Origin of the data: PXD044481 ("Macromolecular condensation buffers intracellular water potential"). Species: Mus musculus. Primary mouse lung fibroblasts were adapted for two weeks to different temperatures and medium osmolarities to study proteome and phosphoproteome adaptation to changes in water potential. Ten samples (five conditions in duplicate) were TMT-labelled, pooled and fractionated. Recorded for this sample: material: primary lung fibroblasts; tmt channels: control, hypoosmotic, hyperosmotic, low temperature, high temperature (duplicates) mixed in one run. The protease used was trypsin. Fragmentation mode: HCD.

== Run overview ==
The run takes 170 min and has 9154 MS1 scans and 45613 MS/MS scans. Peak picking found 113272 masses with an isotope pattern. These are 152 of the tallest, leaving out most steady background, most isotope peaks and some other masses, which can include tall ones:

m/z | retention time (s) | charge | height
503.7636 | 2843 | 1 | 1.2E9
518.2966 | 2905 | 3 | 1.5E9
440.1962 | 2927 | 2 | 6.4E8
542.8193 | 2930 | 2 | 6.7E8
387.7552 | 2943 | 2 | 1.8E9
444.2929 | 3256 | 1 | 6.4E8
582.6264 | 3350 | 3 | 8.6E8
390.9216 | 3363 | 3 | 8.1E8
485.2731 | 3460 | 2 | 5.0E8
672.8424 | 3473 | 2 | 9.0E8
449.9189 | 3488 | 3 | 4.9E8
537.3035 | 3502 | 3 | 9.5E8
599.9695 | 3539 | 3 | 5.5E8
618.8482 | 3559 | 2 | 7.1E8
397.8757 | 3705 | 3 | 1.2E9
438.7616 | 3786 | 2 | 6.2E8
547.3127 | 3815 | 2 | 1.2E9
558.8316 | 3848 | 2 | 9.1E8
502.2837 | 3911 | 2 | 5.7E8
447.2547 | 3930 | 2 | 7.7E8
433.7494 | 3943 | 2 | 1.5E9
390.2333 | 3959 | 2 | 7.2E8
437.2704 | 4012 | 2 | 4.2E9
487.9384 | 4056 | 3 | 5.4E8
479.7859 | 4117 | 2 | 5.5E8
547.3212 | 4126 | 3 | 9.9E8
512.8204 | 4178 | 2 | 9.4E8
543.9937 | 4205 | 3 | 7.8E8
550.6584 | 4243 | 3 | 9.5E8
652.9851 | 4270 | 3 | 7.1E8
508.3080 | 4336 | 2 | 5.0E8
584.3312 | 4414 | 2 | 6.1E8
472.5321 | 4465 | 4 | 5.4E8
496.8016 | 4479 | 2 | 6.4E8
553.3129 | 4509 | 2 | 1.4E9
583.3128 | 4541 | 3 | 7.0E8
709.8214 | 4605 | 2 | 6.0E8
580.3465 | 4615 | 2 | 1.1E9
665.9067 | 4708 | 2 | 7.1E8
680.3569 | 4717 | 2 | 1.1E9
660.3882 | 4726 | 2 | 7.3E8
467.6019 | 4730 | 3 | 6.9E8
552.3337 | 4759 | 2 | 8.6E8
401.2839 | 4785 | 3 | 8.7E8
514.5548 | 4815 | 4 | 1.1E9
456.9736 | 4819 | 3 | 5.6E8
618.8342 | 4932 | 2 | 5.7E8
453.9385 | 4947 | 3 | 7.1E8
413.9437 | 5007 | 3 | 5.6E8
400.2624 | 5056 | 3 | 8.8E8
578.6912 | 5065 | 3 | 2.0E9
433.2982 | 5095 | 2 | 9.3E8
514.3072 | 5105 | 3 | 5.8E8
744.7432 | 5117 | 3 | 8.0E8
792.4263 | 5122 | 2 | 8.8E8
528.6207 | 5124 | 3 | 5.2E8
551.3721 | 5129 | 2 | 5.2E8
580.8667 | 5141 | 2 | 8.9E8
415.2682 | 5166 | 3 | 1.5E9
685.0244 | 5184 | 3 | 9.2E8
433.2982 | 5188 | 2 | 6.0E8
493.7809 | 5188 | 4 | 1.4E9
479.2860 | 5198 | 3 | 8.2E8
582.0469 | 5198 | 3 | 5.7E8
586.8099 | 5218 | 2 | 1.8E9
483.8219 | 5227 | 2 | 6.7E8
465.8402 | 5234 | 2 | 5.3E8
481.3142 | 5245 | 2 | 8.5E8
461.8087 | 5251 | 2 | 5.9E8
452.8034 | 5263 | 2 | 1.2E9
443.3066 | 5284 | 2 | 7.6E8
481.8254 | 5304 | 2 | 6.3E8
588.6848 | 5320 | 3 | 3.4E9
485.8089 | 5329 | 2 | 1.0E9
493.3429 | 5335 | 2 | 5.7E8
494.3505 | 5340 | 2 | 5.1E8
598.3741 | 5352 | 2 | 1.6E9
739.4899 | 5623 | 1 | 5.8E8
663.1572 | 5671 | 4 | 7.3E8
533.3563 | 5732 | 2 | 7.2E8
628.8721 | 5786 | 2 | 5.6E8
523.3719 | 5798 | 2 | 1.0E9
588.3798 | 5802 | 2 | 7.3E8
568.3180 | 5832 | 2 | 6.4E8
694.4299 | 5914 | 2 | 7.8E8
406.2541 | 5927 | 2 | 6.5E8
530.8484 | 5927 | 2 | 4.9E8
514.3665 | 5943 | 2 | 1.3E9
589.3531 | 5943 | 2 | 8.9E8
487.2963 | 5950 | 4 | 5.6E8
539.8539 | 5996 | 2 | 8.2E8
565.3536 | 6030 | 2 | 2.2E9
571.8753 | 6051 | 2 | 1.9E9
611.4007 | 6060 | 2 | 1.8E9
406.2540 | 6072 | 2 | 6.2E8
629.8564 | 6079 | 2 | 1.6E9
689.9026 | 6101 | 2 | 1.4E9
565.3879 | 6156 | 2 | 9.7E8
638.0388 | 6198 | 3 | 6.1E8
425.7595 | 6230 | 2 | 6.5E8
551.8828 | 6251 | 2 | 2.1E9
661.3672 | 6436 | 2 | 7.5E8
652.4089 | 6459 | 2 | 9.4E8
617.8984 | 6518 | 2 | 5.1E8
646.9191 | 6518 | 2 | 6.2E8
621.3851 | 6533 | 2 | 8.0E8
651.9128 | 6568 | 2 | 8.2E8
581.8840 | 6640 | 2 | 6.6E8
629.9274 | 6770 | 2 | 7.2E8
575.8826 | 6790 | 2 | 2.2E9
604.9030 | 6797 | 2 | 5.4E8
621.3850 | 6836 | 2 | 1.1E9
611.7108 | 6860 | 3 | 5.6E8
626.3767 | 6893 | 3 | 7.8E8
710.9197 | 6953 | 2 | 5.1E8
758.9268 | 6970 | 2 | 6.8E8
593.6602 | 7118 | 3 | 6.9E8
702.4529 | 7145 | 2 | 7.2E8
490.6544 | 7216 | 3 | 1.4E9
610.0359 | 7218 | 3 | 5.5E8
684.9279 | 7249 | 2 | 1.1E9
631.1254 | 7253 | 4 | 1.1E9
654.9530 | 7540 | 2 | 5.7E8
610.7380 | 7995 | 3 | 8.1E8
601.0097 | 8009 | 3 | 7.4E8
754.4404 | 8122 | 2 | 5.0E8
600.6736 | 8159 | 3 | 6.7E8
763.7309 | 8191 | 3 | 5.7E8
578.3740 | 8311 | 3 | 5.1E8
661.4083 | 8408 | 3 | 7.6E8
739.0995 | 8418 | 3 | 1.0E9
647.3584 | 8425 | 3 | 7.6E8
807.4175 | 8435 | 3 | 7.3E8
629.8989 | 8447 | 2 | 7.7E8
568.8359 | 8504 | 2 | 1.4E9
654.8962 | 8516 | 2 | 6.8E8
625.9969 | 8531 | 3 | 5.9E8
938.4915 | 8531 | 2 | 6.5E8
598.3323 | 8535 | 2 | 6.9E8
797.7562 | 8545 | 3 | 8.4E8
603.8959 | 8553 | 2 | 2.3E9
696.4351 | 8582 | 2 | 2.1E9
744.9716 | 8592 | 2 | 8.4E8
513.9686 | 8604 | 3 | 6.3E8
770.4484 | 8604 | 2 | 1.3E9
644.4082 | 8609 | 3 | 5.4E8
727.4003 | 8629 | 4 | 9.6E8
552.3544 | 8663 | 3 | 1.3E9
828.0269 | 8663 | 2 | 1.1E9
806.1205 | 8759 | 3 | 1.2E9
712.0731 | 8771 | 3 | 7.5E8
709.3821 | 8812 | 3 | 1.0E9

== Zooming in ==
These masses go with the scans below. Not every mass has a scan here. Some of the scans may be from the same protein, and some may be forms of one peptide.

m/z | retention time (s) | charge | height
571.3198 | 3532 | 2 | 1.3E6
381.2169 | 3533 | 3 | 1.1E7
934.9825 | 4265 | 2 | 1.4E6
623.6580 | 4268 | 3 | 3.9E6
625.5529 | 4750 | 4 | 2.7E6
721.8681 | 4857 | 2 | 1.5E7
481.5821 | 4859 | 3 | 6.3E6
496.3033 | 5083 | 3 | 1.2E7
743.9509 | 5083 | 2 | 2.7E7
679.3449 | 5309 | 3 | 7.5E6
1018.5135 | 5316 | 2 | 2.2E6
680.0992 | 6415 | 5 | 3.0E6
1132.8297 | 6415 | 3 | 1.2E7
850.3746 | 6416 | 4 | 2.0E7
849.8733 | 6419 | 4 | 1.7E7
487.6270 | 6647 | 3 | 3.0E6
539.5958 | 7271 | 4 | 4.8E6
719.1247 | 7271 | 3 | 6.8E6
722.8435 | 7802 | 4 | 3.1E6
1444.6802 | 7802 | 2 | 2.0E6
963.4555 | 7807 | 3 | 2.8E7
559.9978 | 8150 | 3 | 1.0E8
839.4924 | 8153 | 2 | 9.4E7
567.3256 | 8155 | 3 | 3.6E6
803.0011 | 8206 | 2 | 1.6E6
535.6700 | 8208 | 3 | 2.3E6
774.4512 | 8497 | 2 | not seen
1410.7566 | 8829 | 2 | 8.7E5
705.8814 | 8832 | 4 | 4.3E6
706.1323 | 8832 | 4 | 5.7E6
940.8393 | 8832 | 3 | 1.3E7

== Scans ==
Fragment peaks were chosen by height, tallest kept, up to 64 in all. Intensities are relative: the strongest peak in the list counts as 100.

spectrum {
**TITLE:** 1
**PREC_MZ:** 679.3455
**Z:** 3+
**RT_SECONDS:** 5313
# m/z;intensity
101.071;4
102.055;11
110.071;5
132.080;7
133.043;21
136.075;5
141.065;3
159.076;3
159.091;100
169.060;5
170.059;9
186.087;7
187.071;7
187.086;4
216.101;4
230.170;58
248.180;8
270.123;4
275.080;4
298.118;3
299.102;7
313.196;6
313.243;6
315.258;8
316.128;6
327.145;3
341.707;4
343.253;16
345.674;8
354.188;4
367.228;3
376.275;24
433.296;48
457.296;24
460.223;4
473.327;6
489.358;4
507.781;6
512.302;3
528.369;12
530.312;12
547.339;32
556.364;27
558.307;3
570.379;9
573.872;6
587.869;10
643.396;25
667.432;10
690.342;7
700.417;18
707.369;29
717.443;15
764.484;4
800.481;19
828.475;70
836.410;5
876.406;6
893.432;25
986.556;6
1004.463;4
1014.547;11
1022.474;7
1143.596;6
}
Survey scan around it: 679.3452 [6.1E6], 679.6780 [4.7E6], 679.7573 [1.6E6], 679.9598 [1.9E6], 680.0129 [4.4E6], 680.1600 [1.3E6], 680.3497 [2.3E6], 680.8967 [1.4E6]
Peptide: (+229.16)-INVSGQWEGEC(+57.02)NGK(+229.16) (99%)
From: Adapter molecule crk (Crk, Q64010)
What each peak is:
376.275  y1 +K(+229.16)
433.296  y2 +G
547.339  y3 +N
707.369  y4 +C(+57.02)
354.188  y4(2+)
836.410  y5 +E
893.432  y6 +G
1022.474  y7 +E
343.253  b1 +(+229.16)-I
457.296  b2 +N
556.364  b3 +V
643.396  b4 +S
700.417  b5 +G
828.475  b6 +Q
1014.547  b7 +W
1143.596  b8 +E
530.312  y3-NH3
690.342  y4-NH3
345.674  y4-NH3(2+)
876.406  y6-NH3
1004.463  y7-H2O
315.258  a1
528.369  a3
800.481  a6
986.556  a7
159.076  int(EG-CO)
169.060  int(EG-H2O)
186.087  int(GQ)
187.071  int(EG)
275.080  int(C(+57.02)N)
298.118  int(WE-H2O)
316.128  int(WE)
101.071  Imm-Q
102.055  Imm-E
133.043  Imm-C(cam)
159.091  Imm-W
230.170  whole tag

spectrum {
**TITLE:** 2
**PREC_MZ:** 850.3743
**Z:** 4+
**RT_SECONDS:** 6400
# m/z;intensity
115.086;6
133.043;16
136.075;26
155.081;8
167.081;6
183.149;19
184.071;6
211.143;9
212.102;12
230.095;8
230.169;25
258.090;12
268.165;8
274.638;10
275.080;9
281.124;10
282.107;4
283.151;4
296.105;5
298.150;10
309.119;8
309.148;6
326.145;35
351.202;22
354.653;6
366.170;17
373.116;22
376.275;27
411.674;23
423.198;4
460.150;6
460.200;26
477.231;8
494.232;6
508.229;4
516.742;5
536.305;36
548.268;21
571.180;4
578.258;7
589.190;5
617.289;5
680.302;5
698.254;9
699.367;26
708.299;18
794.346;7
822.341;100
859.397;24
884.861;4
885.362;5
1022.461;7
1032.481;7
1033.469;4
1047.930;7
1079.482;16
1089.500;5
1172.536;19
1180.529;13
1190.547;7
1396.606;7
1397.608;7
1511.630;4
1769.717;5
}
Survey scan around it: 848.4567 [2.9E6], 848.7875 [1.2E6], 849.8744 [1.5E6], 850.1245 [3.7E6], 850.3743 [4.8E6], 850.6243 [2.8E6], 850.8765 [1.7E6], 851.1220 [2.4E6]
Peptide: (+229.16)-SC(+57.02)AC(+57.02)NPLGTIPGGNPC(+57.02)DSETGYC(+57.02)YC(+57.02)K(+229.16) isolated at M+2 (75%) or (+229.16)-SC(+57.02)AC(+57.02)NPLGTIPGGN(+0.98)PC(+57.02)DSETGYC(+57.02)YC(+57.02)K(+229.16) isolated at M+1 (20%)
Deamidation and a 13C precursor both add about 1 Da.
From: Laminin subunit beta-1 (Lamb1, P02469)
What each peak is under the best match:
376.275  y1 +K(+229.16)
536.305  y2 +C(+57.02)
699.367  y3 +Y
859.397  y4 +C(+57.02)
1022.461  y5 +Y
1079.482  y6 +G
1180.529  y7 +T
1396.606  y9 +SE
1511.630  y10 +D
884.861  y12(2+) +PC(+57.02)
477.231  b2 +(+229.16)-SC(+57.02)
548.268  b3 +A
708.299  b4 +C(+57.02)
822.341  b5 +N
1032.481  b7 +PL
1089.500  b8 +G
1190.547  b9 +T
1172.536  b9-H2O
680.302  a4
794.346  a5
155.081  int(PG)
183.149  int(PL-CO)
211.143  int(PL)
212.102  int(NP)
230.095  int(PC(+57.02)-CO)
258.090  int(PC(+57.02))
268.165  int(PLG)
275.080  int(C(+57.02)N)
326.145  int(PGGN)
373.116  int(PC(+57.02)D)
423.198  int(PGGNP)
460.150  int(PC(+57.02)DS)
589.190  int(PC(+57.02)DSE)
133.043  Imm-C(cam)
136.075  Imm-Y
230.169  whole tag
885.362  y12(2+)+i
1397.608  y9+i

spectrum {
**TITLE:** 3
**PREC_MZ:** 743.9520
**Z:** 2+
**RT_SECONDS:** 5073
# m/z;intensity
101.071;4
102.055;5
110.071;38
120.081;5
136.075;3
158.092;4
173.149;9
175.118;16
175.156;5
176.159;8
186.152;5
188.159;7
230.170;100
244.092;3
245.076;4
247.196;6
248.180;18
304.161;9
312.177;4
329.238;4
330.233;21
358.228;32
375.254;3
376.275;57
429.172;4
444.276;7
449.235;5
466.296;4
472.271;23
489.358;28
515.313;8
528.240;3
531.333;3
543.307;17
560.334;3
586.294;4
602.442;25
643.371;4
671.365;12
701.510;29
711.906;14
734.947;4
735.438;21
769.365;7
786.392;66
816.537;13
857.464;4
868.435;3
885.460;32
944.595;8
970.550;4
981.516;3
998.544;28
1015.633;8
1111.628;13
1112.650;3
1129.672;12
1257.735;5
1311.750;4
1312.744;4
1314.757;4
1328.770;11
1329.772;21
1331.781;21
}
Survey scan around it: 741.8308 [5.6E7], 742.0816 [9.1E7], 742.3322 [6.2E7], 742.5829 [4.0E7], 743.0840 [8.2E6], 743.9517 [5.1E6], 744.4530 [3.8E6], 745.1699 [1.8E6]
Peptide: (+229.16)-QNAQDVLLK(+229.16) (99%)
From: Laminin subunit beta-1 (Lamb1, P02469)
What each peak is:
376.275  y1 +K(+229.16)
489.358  y2 +L
602.442  y3 +L
701.510  y4 +V
816.537  y5 +D
944.595  y6 +Q
1015.633  y7 +A
1129.672  y8 +N
358.228  b1 +(+229.16)-Q
472.271  b2 +N
543.307  b3 +A
671.365  b4 +Q
786.392  b5 +D
885.460  b6 +V
998.544  b7 +L
1111.628  b8 +L
1112.650  y8-NH3
769.365  b5-NH3
868.435  b6-NH3
981.516  b7-NH3
330.233  a1
444.276  a2
515.313  a3
643.371  a4
857.464  a6
970.550  a7
734.947  p-H2O(2+)
735.438  p-NH3(2+)
244.092  int(QD)
429.172  int(NAQD)
101.071  Imm-Q
230.170  whole tag

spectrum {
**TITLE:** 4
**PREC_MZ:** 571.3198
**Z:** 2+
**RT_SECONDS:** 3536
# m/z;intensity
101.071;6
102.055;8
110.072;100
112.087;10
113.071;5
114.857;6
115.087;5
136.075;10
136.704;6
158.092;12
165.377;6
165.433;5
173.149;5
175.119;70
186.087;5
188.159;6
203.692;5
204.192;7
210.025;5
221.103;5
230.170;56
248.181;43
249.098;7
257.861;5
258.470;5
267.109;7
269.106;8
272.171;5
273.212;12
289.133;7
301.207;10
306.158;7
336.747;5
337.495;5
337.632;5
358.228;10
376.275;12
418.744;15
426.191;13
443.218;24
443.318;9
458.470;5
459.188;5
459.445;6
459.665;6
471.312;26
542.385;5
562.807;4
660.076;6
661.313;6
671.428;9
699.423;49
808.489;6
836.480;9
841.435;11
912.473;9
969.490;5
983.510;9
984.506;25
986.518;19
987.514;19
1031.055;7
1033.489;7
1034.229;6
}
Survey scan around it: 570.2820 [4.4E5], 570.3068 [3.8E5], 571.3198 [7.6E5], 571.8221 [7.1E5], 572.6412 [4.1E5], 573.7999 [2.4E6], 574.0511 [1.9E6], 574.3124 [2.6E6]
Peptide: (+229.16)-AGLVEHMR (99%)
From: Lysosomal cobalamin transporter ABCD4 (Abcd4, O89016)
What each peak is:
175.119  y1 +R
306.158  y2 +M
443.218  y3 +H
841.435  y7
301.207  b1 +(+229.16)-A
358.228  b2 +G
471.312  b3 +L
699.423  b5 +VE
836.480  b6 +H
418.744  b6(2+)
158.092  y1-NH3
289.133  y2-NH3
426.191  y3-NH3
273.212  a1
443.318  a3
671.428  a5
808.489  a6
562.807  p-NH3(2+)
249.098  int(EH-H2O)
267.109  int(EH)
269.106  int(HM)
102.055  Imm-E
110.072  Imm-H
112.087  Imm-R-NH3
230.170  whole tag

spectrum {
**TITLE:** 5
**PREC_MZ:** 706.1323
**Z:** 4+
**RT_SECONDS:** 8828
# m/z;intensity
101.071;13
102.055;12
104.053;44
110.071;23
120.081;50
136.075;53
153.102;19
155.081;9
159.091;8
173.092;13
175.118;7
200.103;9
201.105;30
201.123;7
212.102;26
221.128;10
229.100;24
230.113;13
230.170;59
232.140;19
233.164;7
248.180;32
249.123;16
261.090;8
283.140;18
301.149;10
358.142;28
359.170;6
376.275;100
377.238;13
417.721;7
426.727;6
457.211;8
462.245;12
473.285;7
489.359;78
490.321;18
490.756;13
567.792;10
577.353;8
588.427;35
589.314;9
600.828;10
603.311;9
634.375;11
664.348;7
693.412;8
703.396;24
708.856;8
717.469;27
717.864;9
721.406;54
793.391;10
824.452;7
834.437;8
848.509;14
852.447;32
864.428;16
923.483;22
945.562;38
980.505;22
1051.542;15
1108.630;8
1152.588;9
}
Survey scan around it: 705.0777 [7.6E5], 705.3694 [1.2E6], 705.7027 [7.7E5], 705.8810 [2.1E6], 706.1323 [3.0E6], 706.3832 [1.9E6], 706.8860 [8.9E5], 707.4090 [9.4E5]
Peptide: (+229.16)-FISGSMAGATAQTFIYPMEVLK(+229.16) isolated at M+1 (99%)
From: Mitochondrial adenyl nucleotide antiporter SLC25A24 (Slc25a24, Q8BMD8)
What each peak is:
376.275  y1 +K(+229.16)
489.359  y2 +L
588.427  y3 +V
717.469  y4 +E
848.509  y5 +M
945.562  y6 +P
473.285  y6(2+)
1108.630  y7 +Y
377.238  b1 +(+229.16)-F
490.321  b2 +I
577.353  b3 +S
634.375  b4 +G
721.406  b5 +S
852.447  b6 +M
923.483  b7 +A
980.505  b8 +G
1051.542  b9 +A
1152.588  b10 +T
703.396  b5-H2O
834.437  b6-H2O
693.412  a5
824.452  a6
155.081  int(AT-H2O)
173.092  int(AT)
200.103  int(AQ)
201.105  int(PM-CO)
201.123  int(IS)
212.102  int(QT-H2O)
221.128  int(TF-CO)
229.100  int(PM)
230.113  int(QT)
249.123  int(TF)
261.090  int(ME)
283.140  int(TAQ-H2O)
301.149  int(TAQ)
358.142  int(PME)
457.211  int(PMEV)
101.071  Imm-Q
102.055  Imm-E
104.053  Imm-M
120.081  Imm-F
136.075  Imm-Y
230.170  whole tag

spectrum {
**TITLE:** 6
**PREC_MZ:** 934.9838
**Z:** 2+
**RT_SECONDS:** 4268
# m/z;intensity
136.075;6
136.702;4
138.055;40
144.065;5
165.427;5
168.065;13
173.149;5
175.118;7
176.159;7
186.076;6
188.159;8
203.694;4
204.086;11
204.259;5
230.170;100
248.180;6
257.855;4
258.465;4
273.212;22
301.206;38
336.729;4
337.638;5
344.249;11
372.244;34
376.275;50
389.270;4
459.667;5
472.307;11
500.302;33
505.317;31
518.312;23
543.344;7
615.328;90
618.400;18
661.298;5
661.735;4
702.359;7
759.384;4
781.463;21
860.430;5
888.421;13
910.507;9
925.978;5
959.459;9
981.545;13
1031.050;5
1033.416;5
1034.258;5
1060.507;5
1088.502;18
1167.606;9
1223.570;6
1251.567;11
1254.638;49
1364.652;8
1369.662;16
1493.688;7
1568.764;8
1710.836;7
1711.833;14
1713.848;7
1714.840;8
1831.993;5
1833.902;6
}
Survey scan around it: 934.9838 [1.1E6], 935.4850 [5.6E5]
Peptide: (+229.16)-AAQN(+0.98)SGEAEYIEK(+229.16) (99%)
From: Laminin subunit beta-1 (Lamb1, P02469)
What each peak is:
376.275  y1 +K(+229.16)
505.317  y2 +E
618.400  y3 +I
781.463  y4 +Y
910.507  y5 +E
981.545  y6 +A
1167.606  y8 +GE
1254.638  y9 +S
1369.662  y10 +N(+0.98)
1568.764  y12 +AQ
301.206  b1 +(+229.16)-A
372.244  b2 +A
500.302  b3 +Q
615.328  b4 +N(+0.98)
702.359  b5 +S
759.384  b6 +G
888.421  b7 +E
959.459  b8 +A
1088.502  b9 +E
1251.567  b10 +Y
1364.652  b11 +I
1493.688  b12 +E
273.212  a1
344.249  a2
472.307  a3
860.430  a7
1060.507  a9
1223.570  a10
925.978  p-H2O(2+)
136.075  Imm-Y
230.170  whole tag

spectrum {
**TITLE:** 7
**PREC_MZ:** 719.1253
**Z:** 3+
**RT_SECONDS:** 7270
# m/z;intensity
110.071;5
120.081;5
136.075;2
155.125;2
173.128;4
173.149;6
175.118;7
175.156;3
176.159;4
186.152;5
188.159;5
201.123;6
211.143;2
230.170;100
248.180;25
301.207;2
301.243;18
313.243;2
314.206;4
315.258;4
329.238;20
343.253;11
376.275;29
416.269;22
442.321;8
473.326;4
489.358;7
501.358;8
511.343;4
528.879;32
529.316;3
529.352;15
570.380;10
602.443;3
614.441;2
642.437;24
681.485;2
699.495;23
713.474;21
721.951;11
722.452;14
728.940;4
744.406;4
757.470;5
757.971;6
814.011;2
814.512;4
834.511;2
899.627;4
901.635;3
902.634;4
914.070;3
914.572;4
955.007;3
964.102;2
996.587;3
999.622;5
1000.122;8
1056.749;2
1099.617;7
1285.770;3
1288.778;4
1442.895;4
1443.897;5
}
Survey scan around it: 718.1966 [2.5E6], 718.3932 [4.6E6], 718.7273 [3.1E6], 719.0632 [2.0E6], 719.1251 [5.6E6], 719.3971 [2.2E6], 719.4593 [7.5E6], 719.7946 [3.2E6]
Peptide: (+229.16)-VSILAPSSDK(+229.16)PLIK(+229.16) (99%)
From: Lysosomal cobalamin transporter ABCD4 (Abcd4, O89016)
What each peak is:
376.275  y1 +K(+229.16)
489.358  y2 +I
602.443  y3 +L
699.495  y4 +P
1056.749  y5 +K(+229.16)
528.879  y5(2+)
1442.895  y9
721.951  y9(2+)
757.470  y10(2+) +A
814.011  y11(2+) +L
914.070  y13(2+) +SI
329.238  b1 +(+229.16)-V
416.269  b2 +S
529.352  b3 +I
642.437  b4 +L
713.474  b5 +A
1099.617  b9
728.940  b10(2+) +K(+229.16)
681.485  y4-H2O
511.343  b3-H2O
301.243  a1
501.358  a3
614.441  a4
173.128  int(SI-CO)
201.123  int(SI)
211.143  int(PL)
314.206  int(SIL)
744.406  int(PSSDK(+229.16))
230.170  whole tag
722.452  y9(2+)+i
757.971  y10(2+)+i
814.512  y11(2+)+i
914.572  y13(2+)+i
1443.897  y9+i

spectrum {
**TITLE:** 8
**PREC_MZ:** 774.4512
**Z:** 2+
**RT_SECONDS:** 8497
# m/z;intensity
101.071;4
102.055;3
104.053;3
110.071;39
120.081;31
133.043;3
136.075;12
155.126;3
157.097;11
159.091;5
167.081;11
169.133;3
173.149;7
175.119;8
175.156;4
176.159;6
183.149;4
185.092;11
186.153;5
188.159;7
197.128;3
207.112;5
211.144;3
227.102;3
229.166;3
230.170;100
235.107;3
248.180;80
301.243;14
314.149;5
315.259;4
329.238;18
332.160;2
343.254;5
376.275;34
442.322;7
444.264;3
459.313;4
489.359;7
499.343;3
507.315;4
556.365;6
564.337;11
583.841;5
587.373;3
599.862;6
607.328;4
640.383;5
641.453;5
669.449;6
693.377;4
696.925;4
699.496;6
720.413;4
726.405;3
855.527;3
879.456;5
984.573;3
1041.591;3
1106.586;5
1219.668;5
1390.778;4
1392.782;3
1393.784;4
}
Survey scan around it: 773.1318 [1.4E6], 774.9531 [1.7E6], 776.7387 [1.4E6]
Peptide: (+229.16)-VLGGLWEGMK(+229.16) (99%)
From: Lysosomal cobalamin transporter ABCD4 (Abcd4, O89016)
What each peak is:
376.275  y1 +K(+229.16)
507.315  y2 +M
564.337  y3 +G
693.377  y4 +E
879.456  y5 +W
1106.586  y8 +GGL
1219.668  y9 +L
329.238  b1 +(+229.16)-V
442.322  b2 +L
499.343  b3 +G
556.365  b4 +G
669.449  b5 +L
855.527  b6 +W
984.573  b7 +E
1041.591  b8 +G
301.243  a1
641.453  a5
102.055  Imm-E
104.053  Imm-M
159.091  Imm-W
230.170  whole tag

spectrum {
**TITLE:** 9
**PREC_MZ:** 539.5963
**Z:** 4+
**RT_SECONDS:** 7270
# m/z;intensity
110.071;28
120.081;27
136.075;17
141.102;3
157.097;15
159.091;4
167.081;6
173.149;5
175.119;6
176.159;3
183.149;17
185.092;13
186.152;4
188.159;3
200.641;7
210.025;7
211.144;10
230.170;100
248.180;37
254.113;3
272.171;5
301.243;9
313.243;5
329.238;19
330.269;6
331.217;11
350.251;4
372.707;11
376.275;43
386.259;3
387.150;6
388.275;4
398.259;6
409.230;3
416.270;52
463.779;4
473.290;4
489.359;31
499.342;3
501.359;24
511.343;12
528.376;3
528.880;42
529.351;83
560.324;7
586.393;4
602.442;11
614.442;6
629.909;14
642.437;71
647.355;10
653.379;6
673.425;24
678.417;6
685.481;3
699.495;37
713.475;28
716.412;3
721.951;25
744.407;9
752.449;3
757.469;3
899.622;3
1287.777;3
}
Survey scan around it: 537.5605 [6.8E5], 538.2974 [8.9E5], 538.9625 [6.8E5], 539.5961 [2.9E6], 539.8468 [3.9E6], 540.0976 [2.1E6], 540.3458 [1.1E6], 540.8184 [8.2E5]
The same neutral mass as scan 7, in a different charge state and at about the same time. Shared peaks include that scan's b5, y1, y2, y3, y4, y5(2+), y9(2+) and y10(2+).
Peptide: (+229.16)-VSILAPSSDK(+229.16)PLIK(+229.16) (99%)
From: Lysosomal cobalamin transporter ABCD4 (Abcd4, O89016)
What each peak is:
376.275  y1 +K(+229.16)
489.359  y2 +I
602.442  y3 +L
699.495  y4 +P
350.251  y4(2+)
528.880  y5(2+) +K(+229.16)
586.393  y6(2+) +D
629.909  y7(2+) +S
673.425  y8(2+) +S
721.951  y9(2+) +P
757.469  y10(2+) +A
329.238  b1 +(+229.16)-V
416.270  b2 +S
529.351  b3 +I
642.437  b4 +L
713.475  b5 +A
398.259  b2-H2O
511.343  b3-H2O
301.243  a1
388.275  a2
501.359  a3
614.442  a4
685.481  a5
157.097  int(PS-CO)
167.081  int(PS-H2O)
183.149  int(PL-CO)
185.092  int(PS)
211.144  int(PL)
387.150  int(PSSD)
473.290  int(DK(+229.16))
560.324  int(SDK(+229.16))
647.355  int(SSDK(+229.16))
744.407  int(PSSDK(+229.16))
230.170  whole tag

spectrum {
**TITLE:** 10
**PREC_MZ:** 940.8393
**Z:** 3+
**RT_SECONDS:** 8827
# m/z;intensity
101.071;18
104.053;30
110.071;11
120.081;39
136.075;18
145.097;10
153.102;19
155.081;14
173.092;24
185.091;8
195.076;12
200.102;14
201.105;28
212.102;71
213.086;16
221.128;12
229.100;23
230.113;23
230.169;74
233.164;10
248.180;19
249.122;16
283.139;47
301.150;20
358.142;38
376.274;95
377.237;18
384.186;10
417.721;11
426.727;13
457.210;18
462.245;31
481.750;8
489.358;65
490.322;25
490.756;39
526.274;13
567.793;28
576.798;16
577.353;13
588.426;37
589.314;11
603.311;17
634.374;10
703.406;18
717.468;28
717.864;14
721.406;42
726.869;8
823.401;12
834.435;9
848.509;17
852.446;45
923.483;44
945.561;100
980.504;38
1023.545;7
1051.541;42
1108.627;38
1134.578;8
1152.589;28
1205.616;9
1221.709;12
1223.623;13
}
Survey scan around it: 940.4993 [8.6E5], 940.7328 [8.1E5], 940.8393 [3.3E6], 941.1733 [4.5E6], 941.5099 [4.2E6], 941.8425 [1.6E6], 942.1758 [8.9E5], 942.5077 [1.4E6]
Peptide: (+229.16)-FISGSMAGATAQTFIYPMEVLK(+229.16) (99%)
From: Mitochondrial adenyl nucleotide antiporter SLC25A24 (Slc25a24, Q8BMD8)
What each peak is:
376.274  y1 +K(+229.16)
489.358  y2 +L
588.426  y3 +V
717.468  y4 +E
848.509  y5 +M
945.561  y6 +P
1108.627  y7 +Y
1221.709  y8 +I
377.237  b1 +(+229.16)-F
490.322  b2 +I
577.353  b3 +S
634.374  b4 +G
721.406  b5 +S
852.446  b6 +M
923.483  b7 +A
980.504  b8 +G
1051.541  b9 +A
1152.589  b10 +T
1223.623  b11 +A
834.435  b6-H2O
1134.578  b10-H2O
1205.616  b11-H2O
1023.545  a9
145.097  int(AT-CO)
155.081  int(AT-H2O)
173.092  int(AT)
200.102  int(AQ)
201.105  int(PM-CO)
212.102  int(QT-H2O)
221.128  int(TF-CO)
229.100  int(PM)
230.113  int(QT)
249.122  int(TF)
283.139  int(TAQ-H2O)
301.150  int(TAQ)
358.142  int(PME)
457.210  int(PMEV)
101.071  Imm-Q
104.053  Imm-M
120.081  Imm-F
136.075  Imm-Y
230.169  whole tag

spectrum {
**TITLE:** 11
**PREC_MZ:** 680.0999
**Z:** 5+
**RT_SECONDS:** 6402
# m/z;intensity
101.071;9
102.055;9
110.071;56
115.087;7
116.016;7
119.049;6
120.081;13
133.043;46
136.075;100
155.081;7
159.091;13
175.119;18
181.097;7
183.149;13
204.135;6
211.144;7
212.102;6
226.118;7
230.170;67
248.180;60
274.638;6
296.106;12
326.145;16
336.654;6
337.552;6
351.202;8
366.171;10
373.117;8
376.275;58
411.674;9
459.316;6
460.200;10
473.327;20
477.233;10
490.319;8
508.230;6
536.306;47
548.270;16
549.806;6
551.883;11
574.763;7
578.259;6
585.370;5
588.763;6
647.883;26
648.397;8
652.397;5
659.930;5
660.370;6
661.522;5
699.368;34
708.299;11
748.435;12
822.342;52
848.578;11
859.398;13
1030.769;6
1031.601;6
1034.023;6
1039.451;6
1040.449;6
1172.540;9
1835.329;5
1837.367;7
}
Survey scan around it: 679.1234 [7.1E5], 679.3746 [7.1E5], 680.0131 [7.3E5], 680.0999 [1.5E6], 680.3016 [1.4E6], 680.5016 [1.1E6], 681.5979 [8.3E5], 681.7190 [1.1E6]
Peptide: (+229.16)-SC(+57.02)AC(+57.02)NPLGTIPGGNPC(+57.02)DSETGYC(+57.02)YC(+57.02)K(+229.16) (90%)
From: Laminin subunit beta-1 (Lamb1, P02469)
What each peak is:
376.275  y1 +K(+229.16)
536.306  y2 +C(+57.02)
699.368  y3 +Y
859.398  y4 +C(+57.02)
477.233  b2 +(+229.16)-SC(+57.02)
548.270  b3 +A
708.299  b4 +C(+57.02)
822.342  b5 +N
1172.540  b9-H2O
212.102  int(PGG)
326.145  int(PGGN)
373.117  int(PC(+57.02)D)
102.055  Imm-E
133.043  Imm-C(cam)
136.075  Imm-Y
230.170  whole tag

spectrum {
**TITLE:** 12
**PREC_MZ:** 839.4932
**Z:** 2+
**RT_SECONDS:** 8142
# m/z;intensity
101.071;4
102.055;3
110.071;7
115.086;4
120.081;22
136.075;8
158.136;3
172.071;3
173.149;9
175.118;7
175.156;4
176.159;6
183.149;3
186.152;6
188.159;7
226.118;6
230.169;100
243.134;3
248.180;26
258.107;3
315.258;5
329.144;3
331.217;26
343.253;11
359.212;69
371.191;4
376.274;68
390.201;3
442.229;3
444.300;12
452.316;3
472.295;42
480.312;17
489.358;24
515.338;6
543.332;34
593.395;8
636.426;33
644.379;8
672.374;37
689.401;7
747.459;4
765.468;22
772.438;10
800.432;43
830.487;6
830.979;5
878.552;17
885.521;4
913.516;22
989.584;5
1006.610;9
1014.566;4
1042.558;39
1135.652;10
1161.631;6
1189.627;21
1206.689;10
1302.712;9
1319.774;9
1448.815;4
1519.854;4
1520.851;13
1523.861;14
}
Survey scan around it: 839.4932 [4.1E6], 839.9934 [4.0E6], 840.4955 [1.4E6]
Peptide: (+229.16)-ELAEQLEFIK(+229.16) (99%)
From: Laminin subunit beta-1 (Lamb1, P02469)
What each peak is:
376.274  y1 +K(+229.16)
489.358  y2 +I
636.426  y3 +F
765.468  y4 +E
878.552  y5 +L
1006.610  y6 +Q
1135.652  y7 +E
1206.689  y8 +A
1319.774  y9 +L
359.212  b1 +(+229.16)-E
472.295  b2 +L
543.332  b3 +A
672.374  b4 +E
800.432  b5 +Q
913.516  b6 +L
1042.558  b7 +E
1189.627  b8 +F
1302.712  b9 +I
747.459  y4-H2O
989.584  y6-NH3
331.217  a1
444.300  a2
515.338  a3
644.379  a4
772.438  a5
885.521  a6
1014.566  a7
1161.631  a8
830.487  p-H2O(2+)
830.979  p-NH3(2+)
243.134  int(LE)
258.107  int(EQ)
329.144  int(AEQ)
371.191  int(EQL)
390.201  int(LEF)
442.229  int(LAEQ)
101.071  Imm-Q
102.055  Imm-E
120.081  Imm-F
230.169  whole tag

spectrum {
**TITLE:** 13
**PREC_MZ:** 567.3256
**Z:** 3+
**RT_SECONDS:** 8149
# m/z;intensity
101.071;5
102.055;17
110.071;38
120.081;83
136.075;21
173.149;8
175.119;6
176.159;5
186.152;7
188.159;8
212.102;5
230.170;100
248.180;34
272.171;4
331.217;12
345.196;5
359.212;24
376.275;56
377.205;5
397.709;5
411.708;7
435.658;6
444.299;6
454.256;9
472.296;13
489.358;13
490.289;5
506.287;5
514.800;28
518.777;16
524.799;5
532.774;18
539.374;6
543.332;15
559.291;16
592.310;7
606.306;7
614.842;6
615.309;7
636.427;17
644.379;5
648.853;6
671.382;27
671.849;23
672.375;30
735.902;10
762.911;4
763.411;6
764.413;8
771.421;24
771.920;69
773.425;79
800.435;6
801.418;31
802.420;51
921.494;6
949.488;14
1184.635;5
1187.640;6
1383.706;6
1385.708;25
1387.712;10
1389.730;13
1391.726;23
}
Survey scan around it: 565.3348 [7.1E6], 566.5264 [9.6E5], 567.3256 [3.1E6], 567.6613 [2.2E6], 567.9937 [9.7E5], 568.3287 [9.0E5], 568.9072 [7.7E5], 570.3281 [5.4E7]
Against scan 12, this peptide measures about 21.98 Da heavier. The peaks in common include that scan's b1, b2, b3, b4, b5, y1, y2 and y3.
Peptide: (+229.16)-ELAEQLEFIK(+229.16) plus a sodium ion in place of a proton (+21.982 Da), site not determined (90%)
From: Laminin subunit beta-1 (Lamb1, P02469)
What each peak is:
376.275  y1 +K(+229.16)
489.358  y2 +I
636.427  y3 +F
514.800  y6(2+) +QLE(+21.98)
614.842  y8(2+) +AE
671.382  y9(2+) +L
359.212  b1 +(+229.16)-E
472.296  b2 +L
543.332  b3 +A
672.375  b4 +E
800.435  b5 +Q
506.287  y6-NH3(2+)
331.217  a1
444.299  a2
644.379  a4
101.071  Imm-Q
102.055  Imm-E
120.081  Imm-F
230.170  whole tag

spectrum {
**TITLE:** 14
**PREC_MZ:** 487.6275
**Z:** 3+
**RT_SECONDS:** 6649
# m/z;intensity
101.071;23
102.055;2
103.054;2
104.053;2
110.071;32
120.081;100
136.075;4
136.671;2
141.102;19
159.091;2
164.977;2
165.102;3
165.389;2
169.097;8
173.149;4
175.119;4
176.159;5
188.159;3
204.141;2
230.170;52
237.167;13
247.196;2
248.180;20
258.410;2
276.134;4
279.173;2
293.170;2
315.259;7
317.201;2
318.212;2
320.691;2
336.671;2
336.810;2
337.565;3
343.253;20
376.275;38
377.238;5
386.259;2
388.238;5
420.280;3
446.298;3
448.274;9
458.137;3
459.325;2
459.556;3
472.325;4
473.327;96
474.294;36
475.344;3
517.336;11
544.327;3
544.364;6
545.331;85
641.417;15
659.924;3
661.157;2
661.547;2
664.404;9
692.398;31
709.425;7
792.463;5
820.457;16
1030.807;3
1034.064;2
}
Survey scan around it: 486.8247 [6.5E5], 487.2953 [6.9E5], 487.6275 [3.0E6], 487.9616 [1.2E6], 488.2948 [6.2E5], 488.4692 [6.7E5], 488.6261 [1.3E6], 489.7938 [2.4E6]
Peptide: (+229.16)-LMAFQPAPK(+229.16) (99%)
From: Pyrroline-5-carboxylate reductase 2 (Pycr2, Q922Q4)
What each peak is:
376.275  y1 +K(+229.16)
473.327  y2 +P
237.167  y2(2+)
544.364  y3 +A
641.417  y4 +P
343.253  b1 +(+229.16)-L
474.294  b2 +M
545.331  b3 +A
692.398  b4 +F
820.457  b5 +Q
315.259  a1
446.298  a2
517.336  a3
664.404  a4
792.463  a5
141.102  int(PA-CO)
169.097  int(PA)
276.134  int(FQ)
101.071  Imm-Q
104.053  Imm-M
120.081  Imm-F
230.170  whole tag

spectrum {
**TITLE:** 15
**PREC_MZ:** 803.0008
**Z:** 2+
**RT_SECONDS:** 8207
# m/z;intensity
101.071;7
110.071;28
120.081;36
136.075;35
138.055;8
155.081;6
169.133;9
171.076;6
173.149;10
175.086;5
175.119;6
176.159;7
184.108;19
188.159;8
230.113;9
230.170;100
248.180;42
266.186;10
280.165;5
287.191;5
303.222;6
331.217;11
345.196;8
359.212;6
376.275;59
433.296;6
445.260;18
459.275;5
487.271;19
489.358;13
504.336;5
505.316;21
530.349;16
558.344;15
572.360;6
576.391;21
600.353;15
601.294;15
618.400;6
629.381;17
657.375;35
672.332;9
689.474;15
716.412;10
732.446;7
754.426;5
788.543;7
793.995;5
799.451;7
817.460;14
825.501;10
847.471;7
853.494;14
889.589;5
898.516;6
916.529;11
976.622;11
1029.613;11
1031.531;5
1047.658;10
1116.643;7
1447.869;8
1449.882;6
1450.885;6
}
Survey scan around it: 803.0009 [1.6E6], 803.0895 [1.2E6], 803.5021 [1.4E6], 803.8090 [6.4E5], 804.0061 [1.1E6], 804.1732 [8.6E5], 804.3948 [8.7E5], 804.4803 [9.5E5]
Peptide: (+229.16)-TNLASTVLSLK(+229.16) (99%)
From: ATP-dependent RNA helicase DHX8 (Dhx8, A2A4P0)
What each peak is:
376.275  y1 +K(+229.16)
489.358  y2 +L
576.391  y3 +S
689.474  y4 +L
788.543  y5 +V
889.589  y6 +T
976.622  y7 +S
1047.658  y8 +A
331.217  b1 +(+229.16)-T
445.260  b2 +N
558.344  b3 +L
629.381  b4 +A
716.412  b5 +S
817.460  b6 +T
916.529  b7 +V
1029.613  b8 +L
1116.643  b9 +S
572.360  y9-NH3(2+)
799.451  b6-H2O
898.516  b7-H2O
303.222  a1
530.349  a3
793.995  p-H2O(2+)
230.170  whole tag

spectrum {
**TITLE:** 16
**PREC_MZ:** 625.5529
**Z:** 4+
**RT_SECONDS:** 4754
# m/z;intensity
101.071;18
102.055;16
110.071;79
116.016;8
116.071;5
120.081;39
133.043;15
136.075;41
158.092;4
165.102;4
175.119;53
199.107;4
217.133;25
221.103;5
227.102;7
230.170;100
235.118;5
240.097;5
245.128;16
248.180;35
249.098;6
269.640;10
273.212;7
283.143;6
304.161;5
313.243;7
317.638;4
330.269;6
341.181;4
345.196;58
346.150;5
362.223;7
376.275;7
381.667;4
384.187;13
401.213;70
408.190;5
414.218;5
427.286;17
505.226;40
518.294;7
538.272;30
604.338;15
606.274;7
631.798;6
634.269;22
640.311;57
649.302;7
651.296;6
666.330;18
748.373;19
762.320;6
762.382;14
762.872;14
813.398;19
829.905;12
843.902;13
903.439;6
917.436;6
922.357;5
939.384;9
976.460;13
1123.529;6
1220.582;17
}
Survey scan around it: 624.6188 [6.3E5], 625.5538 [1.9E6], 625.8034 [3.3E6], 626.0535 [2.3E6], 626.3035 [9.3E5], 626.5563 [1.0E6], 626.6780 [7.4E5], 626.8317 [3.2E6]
Peptide: (+229.16)-N(+0.98)C(+57.02)EQC(+57.02)K(+229.16)PFYFQHPER (99%)
From: Laminin subunit beta-1 (Lamb1, P02469)
What each peak is:
175.119  y1 +R
304.161  y2 +E
401.213  y3 +P
538.272  y4 +H
269.640  y4(2+)
666.330  y5 +Q
813.398  y6 +F
976.460  y7 +Y
1123.529  y8 +F
1220.582  y9 +P
345.196  b1 +(+229.16)-N(+0.98)
505.226  b2 +C(+57.02)
634.269  b3 +E
762.320  b4 +Q
922.357  b5 +C(+57.02)
640.311  b6(2+) +K(+229.16)
843.902  b9(2+) +PFY
917.436  b10(2+) +F
158.092  y1-NH3
384.187  y3-NH3
649.302  y5-NH3
631.798  b6-NH3(2+)
606.274  a3
199.107  int(PE-CO)
217.133  int(PF-CO)
227.102  int(PE)
235.118  int(HP)
245.128  int(PF)
408.190  int(PFY)
518.294  int(C(+57.02)K(+229.16))
101.071  Imm-Q
102.055  Imm-E
110.071  Imm-H
120.081  Imm-F
133.043  Imm-C(cam)
136.075  Imm-Y
230.170  whole tag

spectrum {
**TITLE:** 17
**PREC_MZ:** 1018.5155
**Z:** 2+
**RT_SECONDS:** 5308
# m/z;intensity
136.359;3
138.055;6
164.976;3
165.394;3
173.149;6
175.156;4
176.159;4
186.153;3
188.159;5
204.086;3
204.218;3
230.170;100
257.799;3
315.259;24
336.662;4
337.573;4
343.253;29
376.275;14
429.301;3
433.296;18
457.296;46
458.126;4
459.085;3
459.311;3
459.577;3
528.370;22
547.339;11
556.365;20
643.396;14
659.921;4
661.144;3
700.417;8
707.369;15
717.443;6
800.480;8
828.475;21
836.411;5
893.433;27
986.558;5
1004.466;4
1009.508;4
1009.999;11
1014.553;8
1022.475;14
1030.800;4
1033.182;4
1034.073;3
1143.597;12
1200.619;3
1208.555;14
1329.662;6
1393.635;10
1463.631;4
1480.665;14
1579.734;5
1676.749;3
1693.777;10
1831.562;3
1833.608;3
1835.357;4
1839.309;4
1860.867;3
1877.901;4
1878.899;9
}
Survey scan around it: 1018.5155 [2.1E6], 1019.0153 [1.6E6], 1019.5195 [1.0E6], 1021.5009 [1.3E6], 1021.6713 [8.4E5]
The same neutral mass as scan 1, in a different charge state and at about the same time. Recurring here: that scan's b8, y1, y2, y3, y4, y5, y6 and y7.
Peptide: (+229.16)-INVSGQWEGEC(+57.02)NGK(+229.16) (99%)
From: Adapter molecule crk (Crk, Q64010)
What each peak is:
376.275  y1 +K(+229.16)
433.296  y2 +G
547.339  y3 +N
707.369  y4 +C(+57.02)
836.411  y5 +E
893.433  y6 +G
1022.475  y7 +E
1208.555  y8 +W
1393.635  y10 +GQ
1480.665  y11 +S
1579.734  y12 +V
1693.777  y13 +N
343.253  b1 +(+229.16)-I
457.296  b2 +N
556.365  b3 +V
643.396  b4 +S
700.417  b5 +G
828.475  b6 +Q
1014.553  b7 +W
1143.597  b8 +E
1200.619  b9 +G
1329.662  b10 +E
1004.466  y7-H2O
1463.631  y11-NH3
1676.749  y13-NH3
315.259  a1
429.301  a2
528.370  a3
800.480  a6
986.558  a7
1009.508  p-H2O(2+)
1009.999  p-NH3(2+)
230.170  whole tag

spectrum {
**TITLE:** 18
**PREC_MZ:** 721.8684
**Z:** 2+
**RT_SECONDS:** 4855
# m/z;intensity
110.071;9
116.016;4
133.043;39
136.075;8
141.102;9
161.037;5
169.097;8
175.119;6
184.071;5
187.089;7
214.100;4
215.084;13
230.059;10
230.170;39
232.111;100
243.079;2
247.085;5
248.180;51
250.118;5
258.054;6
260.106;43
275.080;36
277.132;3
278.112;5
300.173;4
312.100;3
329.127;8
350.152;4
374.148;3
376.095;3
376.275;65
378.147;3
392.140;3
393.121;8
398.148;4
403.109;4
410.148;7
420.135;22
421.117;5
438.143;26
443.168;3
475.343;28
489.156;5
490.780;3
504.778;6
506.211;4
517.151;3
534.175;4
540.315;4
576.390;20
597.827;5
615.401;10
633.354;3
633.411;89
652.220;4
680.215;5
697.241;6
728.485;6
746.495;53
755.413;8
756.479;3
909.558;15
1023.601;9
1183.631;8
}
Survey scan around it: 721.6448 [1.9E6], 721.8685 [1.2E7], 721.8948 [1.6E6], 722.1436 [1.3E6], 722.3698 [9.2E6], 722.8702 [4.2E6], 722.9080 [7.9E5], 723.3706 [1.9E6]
Peptide: C(+57.02)VC(+57.02)NYLGTVK(+229.16) (99%)
From: Laminin subunit beta-1 (Lamb1, P02469)
What each peak is:
376.275  y1 +K(+229.16)
475.343  y2 +V
576.390  y3 +T
633.411  y4 +G
746.495  y5 +L
909.558  y6 +Y
1023.601  y7 +N
1183.631  y8 +C(+57.02)
260.106  b2 +C(+57.02)V
420.135  b3 +C(+57.02)
534.175  b4 +N
697.241  b5 +Y
615.401  y4-H2O
728.485  y5-H2O
517.151  b4-NH3
680.215  b5-NH3
133.043  a1
232.111  a2
392.140  a3
247.085  int(C(+57.02)N-CO)
250.118  int(NY-CO)
275.080  int(C(+57.02)N)
278.112  int(NY)
374.148  int(VC(+57.02)N)
438.143  int(C(+57.02)NY)
136.075  Imm-Y
230.170  whole tag

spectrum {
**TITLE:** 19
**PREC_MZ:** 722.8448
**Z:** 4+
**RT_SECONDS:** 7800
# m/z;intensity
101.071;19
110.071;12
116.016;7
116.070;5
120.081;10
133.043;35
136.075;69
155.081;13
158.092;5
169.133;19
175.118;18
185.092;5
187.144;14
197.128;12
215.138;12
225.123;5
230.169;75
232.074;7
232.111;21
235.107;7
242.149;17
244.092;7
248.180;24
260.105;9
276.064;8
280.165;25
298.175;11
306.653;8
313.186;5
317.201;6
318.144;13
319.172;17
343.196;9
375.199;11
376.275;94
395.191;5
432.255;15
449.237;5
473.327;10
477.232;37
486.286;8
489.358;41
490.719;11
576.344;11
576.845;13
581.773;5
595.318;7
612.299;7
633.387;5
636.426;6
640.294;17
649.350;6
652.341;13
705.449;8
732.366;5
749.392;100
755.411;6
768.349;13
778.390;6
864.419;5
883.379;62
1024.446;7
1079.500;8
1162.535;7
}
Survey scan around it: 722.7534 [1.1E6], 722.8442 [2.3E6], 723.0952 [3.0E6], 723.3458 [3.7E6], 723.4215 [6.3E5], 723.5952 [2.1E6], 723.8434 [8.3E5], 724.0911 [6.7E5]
Peptide: (+229.16)-SC(+57.02)YQDPVTLQLAC(+57.02)VC(+57.02)DPGYIGSR (99%)
From: Laminin subunit beta-1 (Lamb1, P02469)
What each peak is:
175.118  y1 +R
319.172  y3 +GS
432.255  y4 +I
595.318  y5 +Y
652.341  y6 +G
749.392  y7 +P
375.199  y7(2+)
864.419  y8 +D
1024.446  y9 +C(+57.02)
317.201  b1 +(+229.16)-S
477.232  b2 +C(+57.02)
640.294  b3 +Y
768.349  b4 +Q
883.379  b5 +D
1079.500  b7 +PV
158.092  y1-NH3
732.366  y7-NH3
1162.535  b8-H2O
449.237  a2
612.299  a3
280.165  int(PVT-H2O)
298.175  int(PVT)
313.186  int(QLA)
318.144  int(PGY)
343.196  int(TLQ)
101.071  Imm-Q
133.043  Imm-C(cam)
136.075  Imm-Y
230.169  whole tag

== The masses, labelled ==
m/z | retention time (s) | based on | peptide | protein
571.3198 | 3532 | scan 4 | (+229.16)-AGLVEHMR | Abcd4
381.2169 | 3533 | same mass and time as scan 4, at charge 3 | (+229.16)-AGLVEHMR | Abcd4
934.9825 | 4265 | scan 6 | (+229.16)-AAQN(+0.98)SGEAEYIEK(+229.16) | Lamb1
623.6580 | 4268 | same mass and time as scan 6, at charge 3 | (+229.16)-AAQN(+0.98)SGEAEYIEK(+229.16) | Lamb1
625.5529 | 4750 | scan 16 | (+229.16)-N(+0.98)C(+57.02)EQC(+57.02)K(+229.16)PFYFQHPER | Lamb1
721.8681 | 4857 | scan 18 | C(+57.02)VC(+57.02)NYLGTVK(+229.16) | Lamb1
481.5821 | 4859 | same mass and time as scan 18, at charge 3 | C(+57.02)VC(+57.02)NYLGTVK(+229.16) | Lamb1
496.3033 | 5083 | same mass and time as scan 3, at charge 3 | (+229.16)-QNAQDVLLK(+229.16) | Lamb1
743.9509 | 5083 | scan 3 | (+229.16)-QNAQDVLLK(+229.16) | Lamb1
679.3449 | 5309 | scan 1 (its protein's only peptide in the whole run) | (+229.16)-INVSGQWEGEC(+57.02)NGK(+229.16) | Crk (rests on one peptide)
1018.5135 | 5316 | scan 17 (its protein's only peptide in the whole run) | (+229.16)-INVSGQWEGEC(+57.02)NGK(+229.16) | Crk (rests on one peptide)
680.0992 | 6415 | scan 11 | (+229.16)-SC(+57.02)AC(+57.02)NPLGTIPGGNPC(+57.02)DSETGYC(+57.02)YC(+57.02)K(+229.16) | Lamb1
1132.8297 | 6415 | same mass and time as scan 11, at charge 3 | (+229.16)-SC(+57.02)AC(+57.02)NPLGTIPGGNPC(+57.02)DSETGYC(+57.02)YC(+57.02)K(+229.16) | Lamb1
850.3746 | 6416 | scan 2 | (+229.16)-SC(+57.02)AC(+57.02)NPLGTIPGGNPC(+57.02)DSETGYC(+57.02)YC(+57.02)K(+229.16) isolated at M+2 (uncertain) | Lamb1
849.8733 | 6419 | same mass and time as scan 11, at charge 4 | (+229.16)-SC(+57.02)AC(+57.02)NPLGTIPGGNPC(+57.02)DSETGYC(+57.02)YC(+57.02)K(+229.16) | Lamb1
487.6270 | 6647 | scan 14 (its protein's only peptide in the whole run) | (+229.16)-LMAFQPAPK(+229.16) | Pycr2 (rests on one peptide)
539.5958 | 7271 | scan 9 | (+229.16)-VSILAPSSDK(+229.16)PLIK(+229.16) | Abcd4
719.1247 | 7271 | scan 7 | (+229.16)-VSILAPSSDK(+229.16)PLIK(+229.16) | Abcd4
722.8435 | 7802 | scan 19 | (+229.16)-SC(+57.02)YQDPVTLQLAC(+57.02)VC(+57.02)DPGYIGSR | Lamb1
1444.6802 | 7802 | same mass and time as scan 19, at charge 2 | (+229.16)-SC(+57.02)YQDPVTLQLAC(+57.02)VC(+57.02)DPGYIGSR | Lamb1
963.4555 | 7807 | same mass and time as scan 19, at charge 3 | (+229.16)-SC(+57.02)YQDPVTLQLAC(+57.02)VC(+57.02)DPGYIGSR | Lamb1
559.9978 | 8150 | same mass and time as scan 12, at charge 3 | (+229.16)-ELAEQLEFIK(+229.16) | Lamb1
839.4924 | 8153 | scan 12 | (+229.16)-ELAEQLEFIK(+229.16) | Lamb1
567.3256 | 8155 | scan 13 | (+229.16)-ELAEQLEFIK(+229.16) with a sodium ion in place of a proton (+21.982 Da) (unlocalised) | Lamb1
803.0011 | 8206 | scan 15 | (+229.16)-TNLASTVLSLK(+229.16) | Dhx8
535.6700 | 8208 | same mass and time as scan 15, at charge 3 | (+229.16)-TNLASTVLSLK(+229.16) | Dhx8
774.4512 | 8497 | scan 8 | (+229.16)-VLGGLWEGMK(+229.16) | Abcd4
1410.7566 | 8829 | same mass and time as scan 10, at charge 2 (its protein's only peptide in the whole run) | (+229.16)-FISGSMAGATAQTFIYPMEVLK(+229.16) | Slc25a24 (rests on one peptide)
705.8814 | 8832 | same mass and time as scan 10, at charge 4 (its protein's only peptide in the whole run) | (+229.16)-FISGSMAGATAQTFIYPMEVLK(+229.16) | Slc25a24 (rests on one peptide)
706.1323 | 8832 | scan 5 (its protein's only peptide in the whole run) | (+229.16)-FISGSMAGATAQTFIYPMEVLK(+229.16) isolated at M+1 | Slc25a24 (rests on one peptide)
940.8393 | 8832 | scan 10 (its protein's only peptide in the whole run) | (+229.16)-FISGSMAGATAQTFIYPMEVLK(+229.16) | Slc25a24 (rests on one peptide)

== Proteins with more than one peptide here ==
- Scans 2, 3, 6, 11, 12, 13, 16, 18 and 19: 7 peptides of Laminin subunit beta-1 (Lamb1, P02469). These scans cover residues 373-387, 457-482, 932-954, 1028-1037, 1301-1310, 1477-1485 and 1662-1674 of its 1786 residues.
- Scans 4, 7, 8 and 9: 3 peptides of Lysosomal cobalamin transporter ABCD4 (Abcd4, O89016). These scans cover residues 241-248, 392-405 and 433-442 of its 606 residues.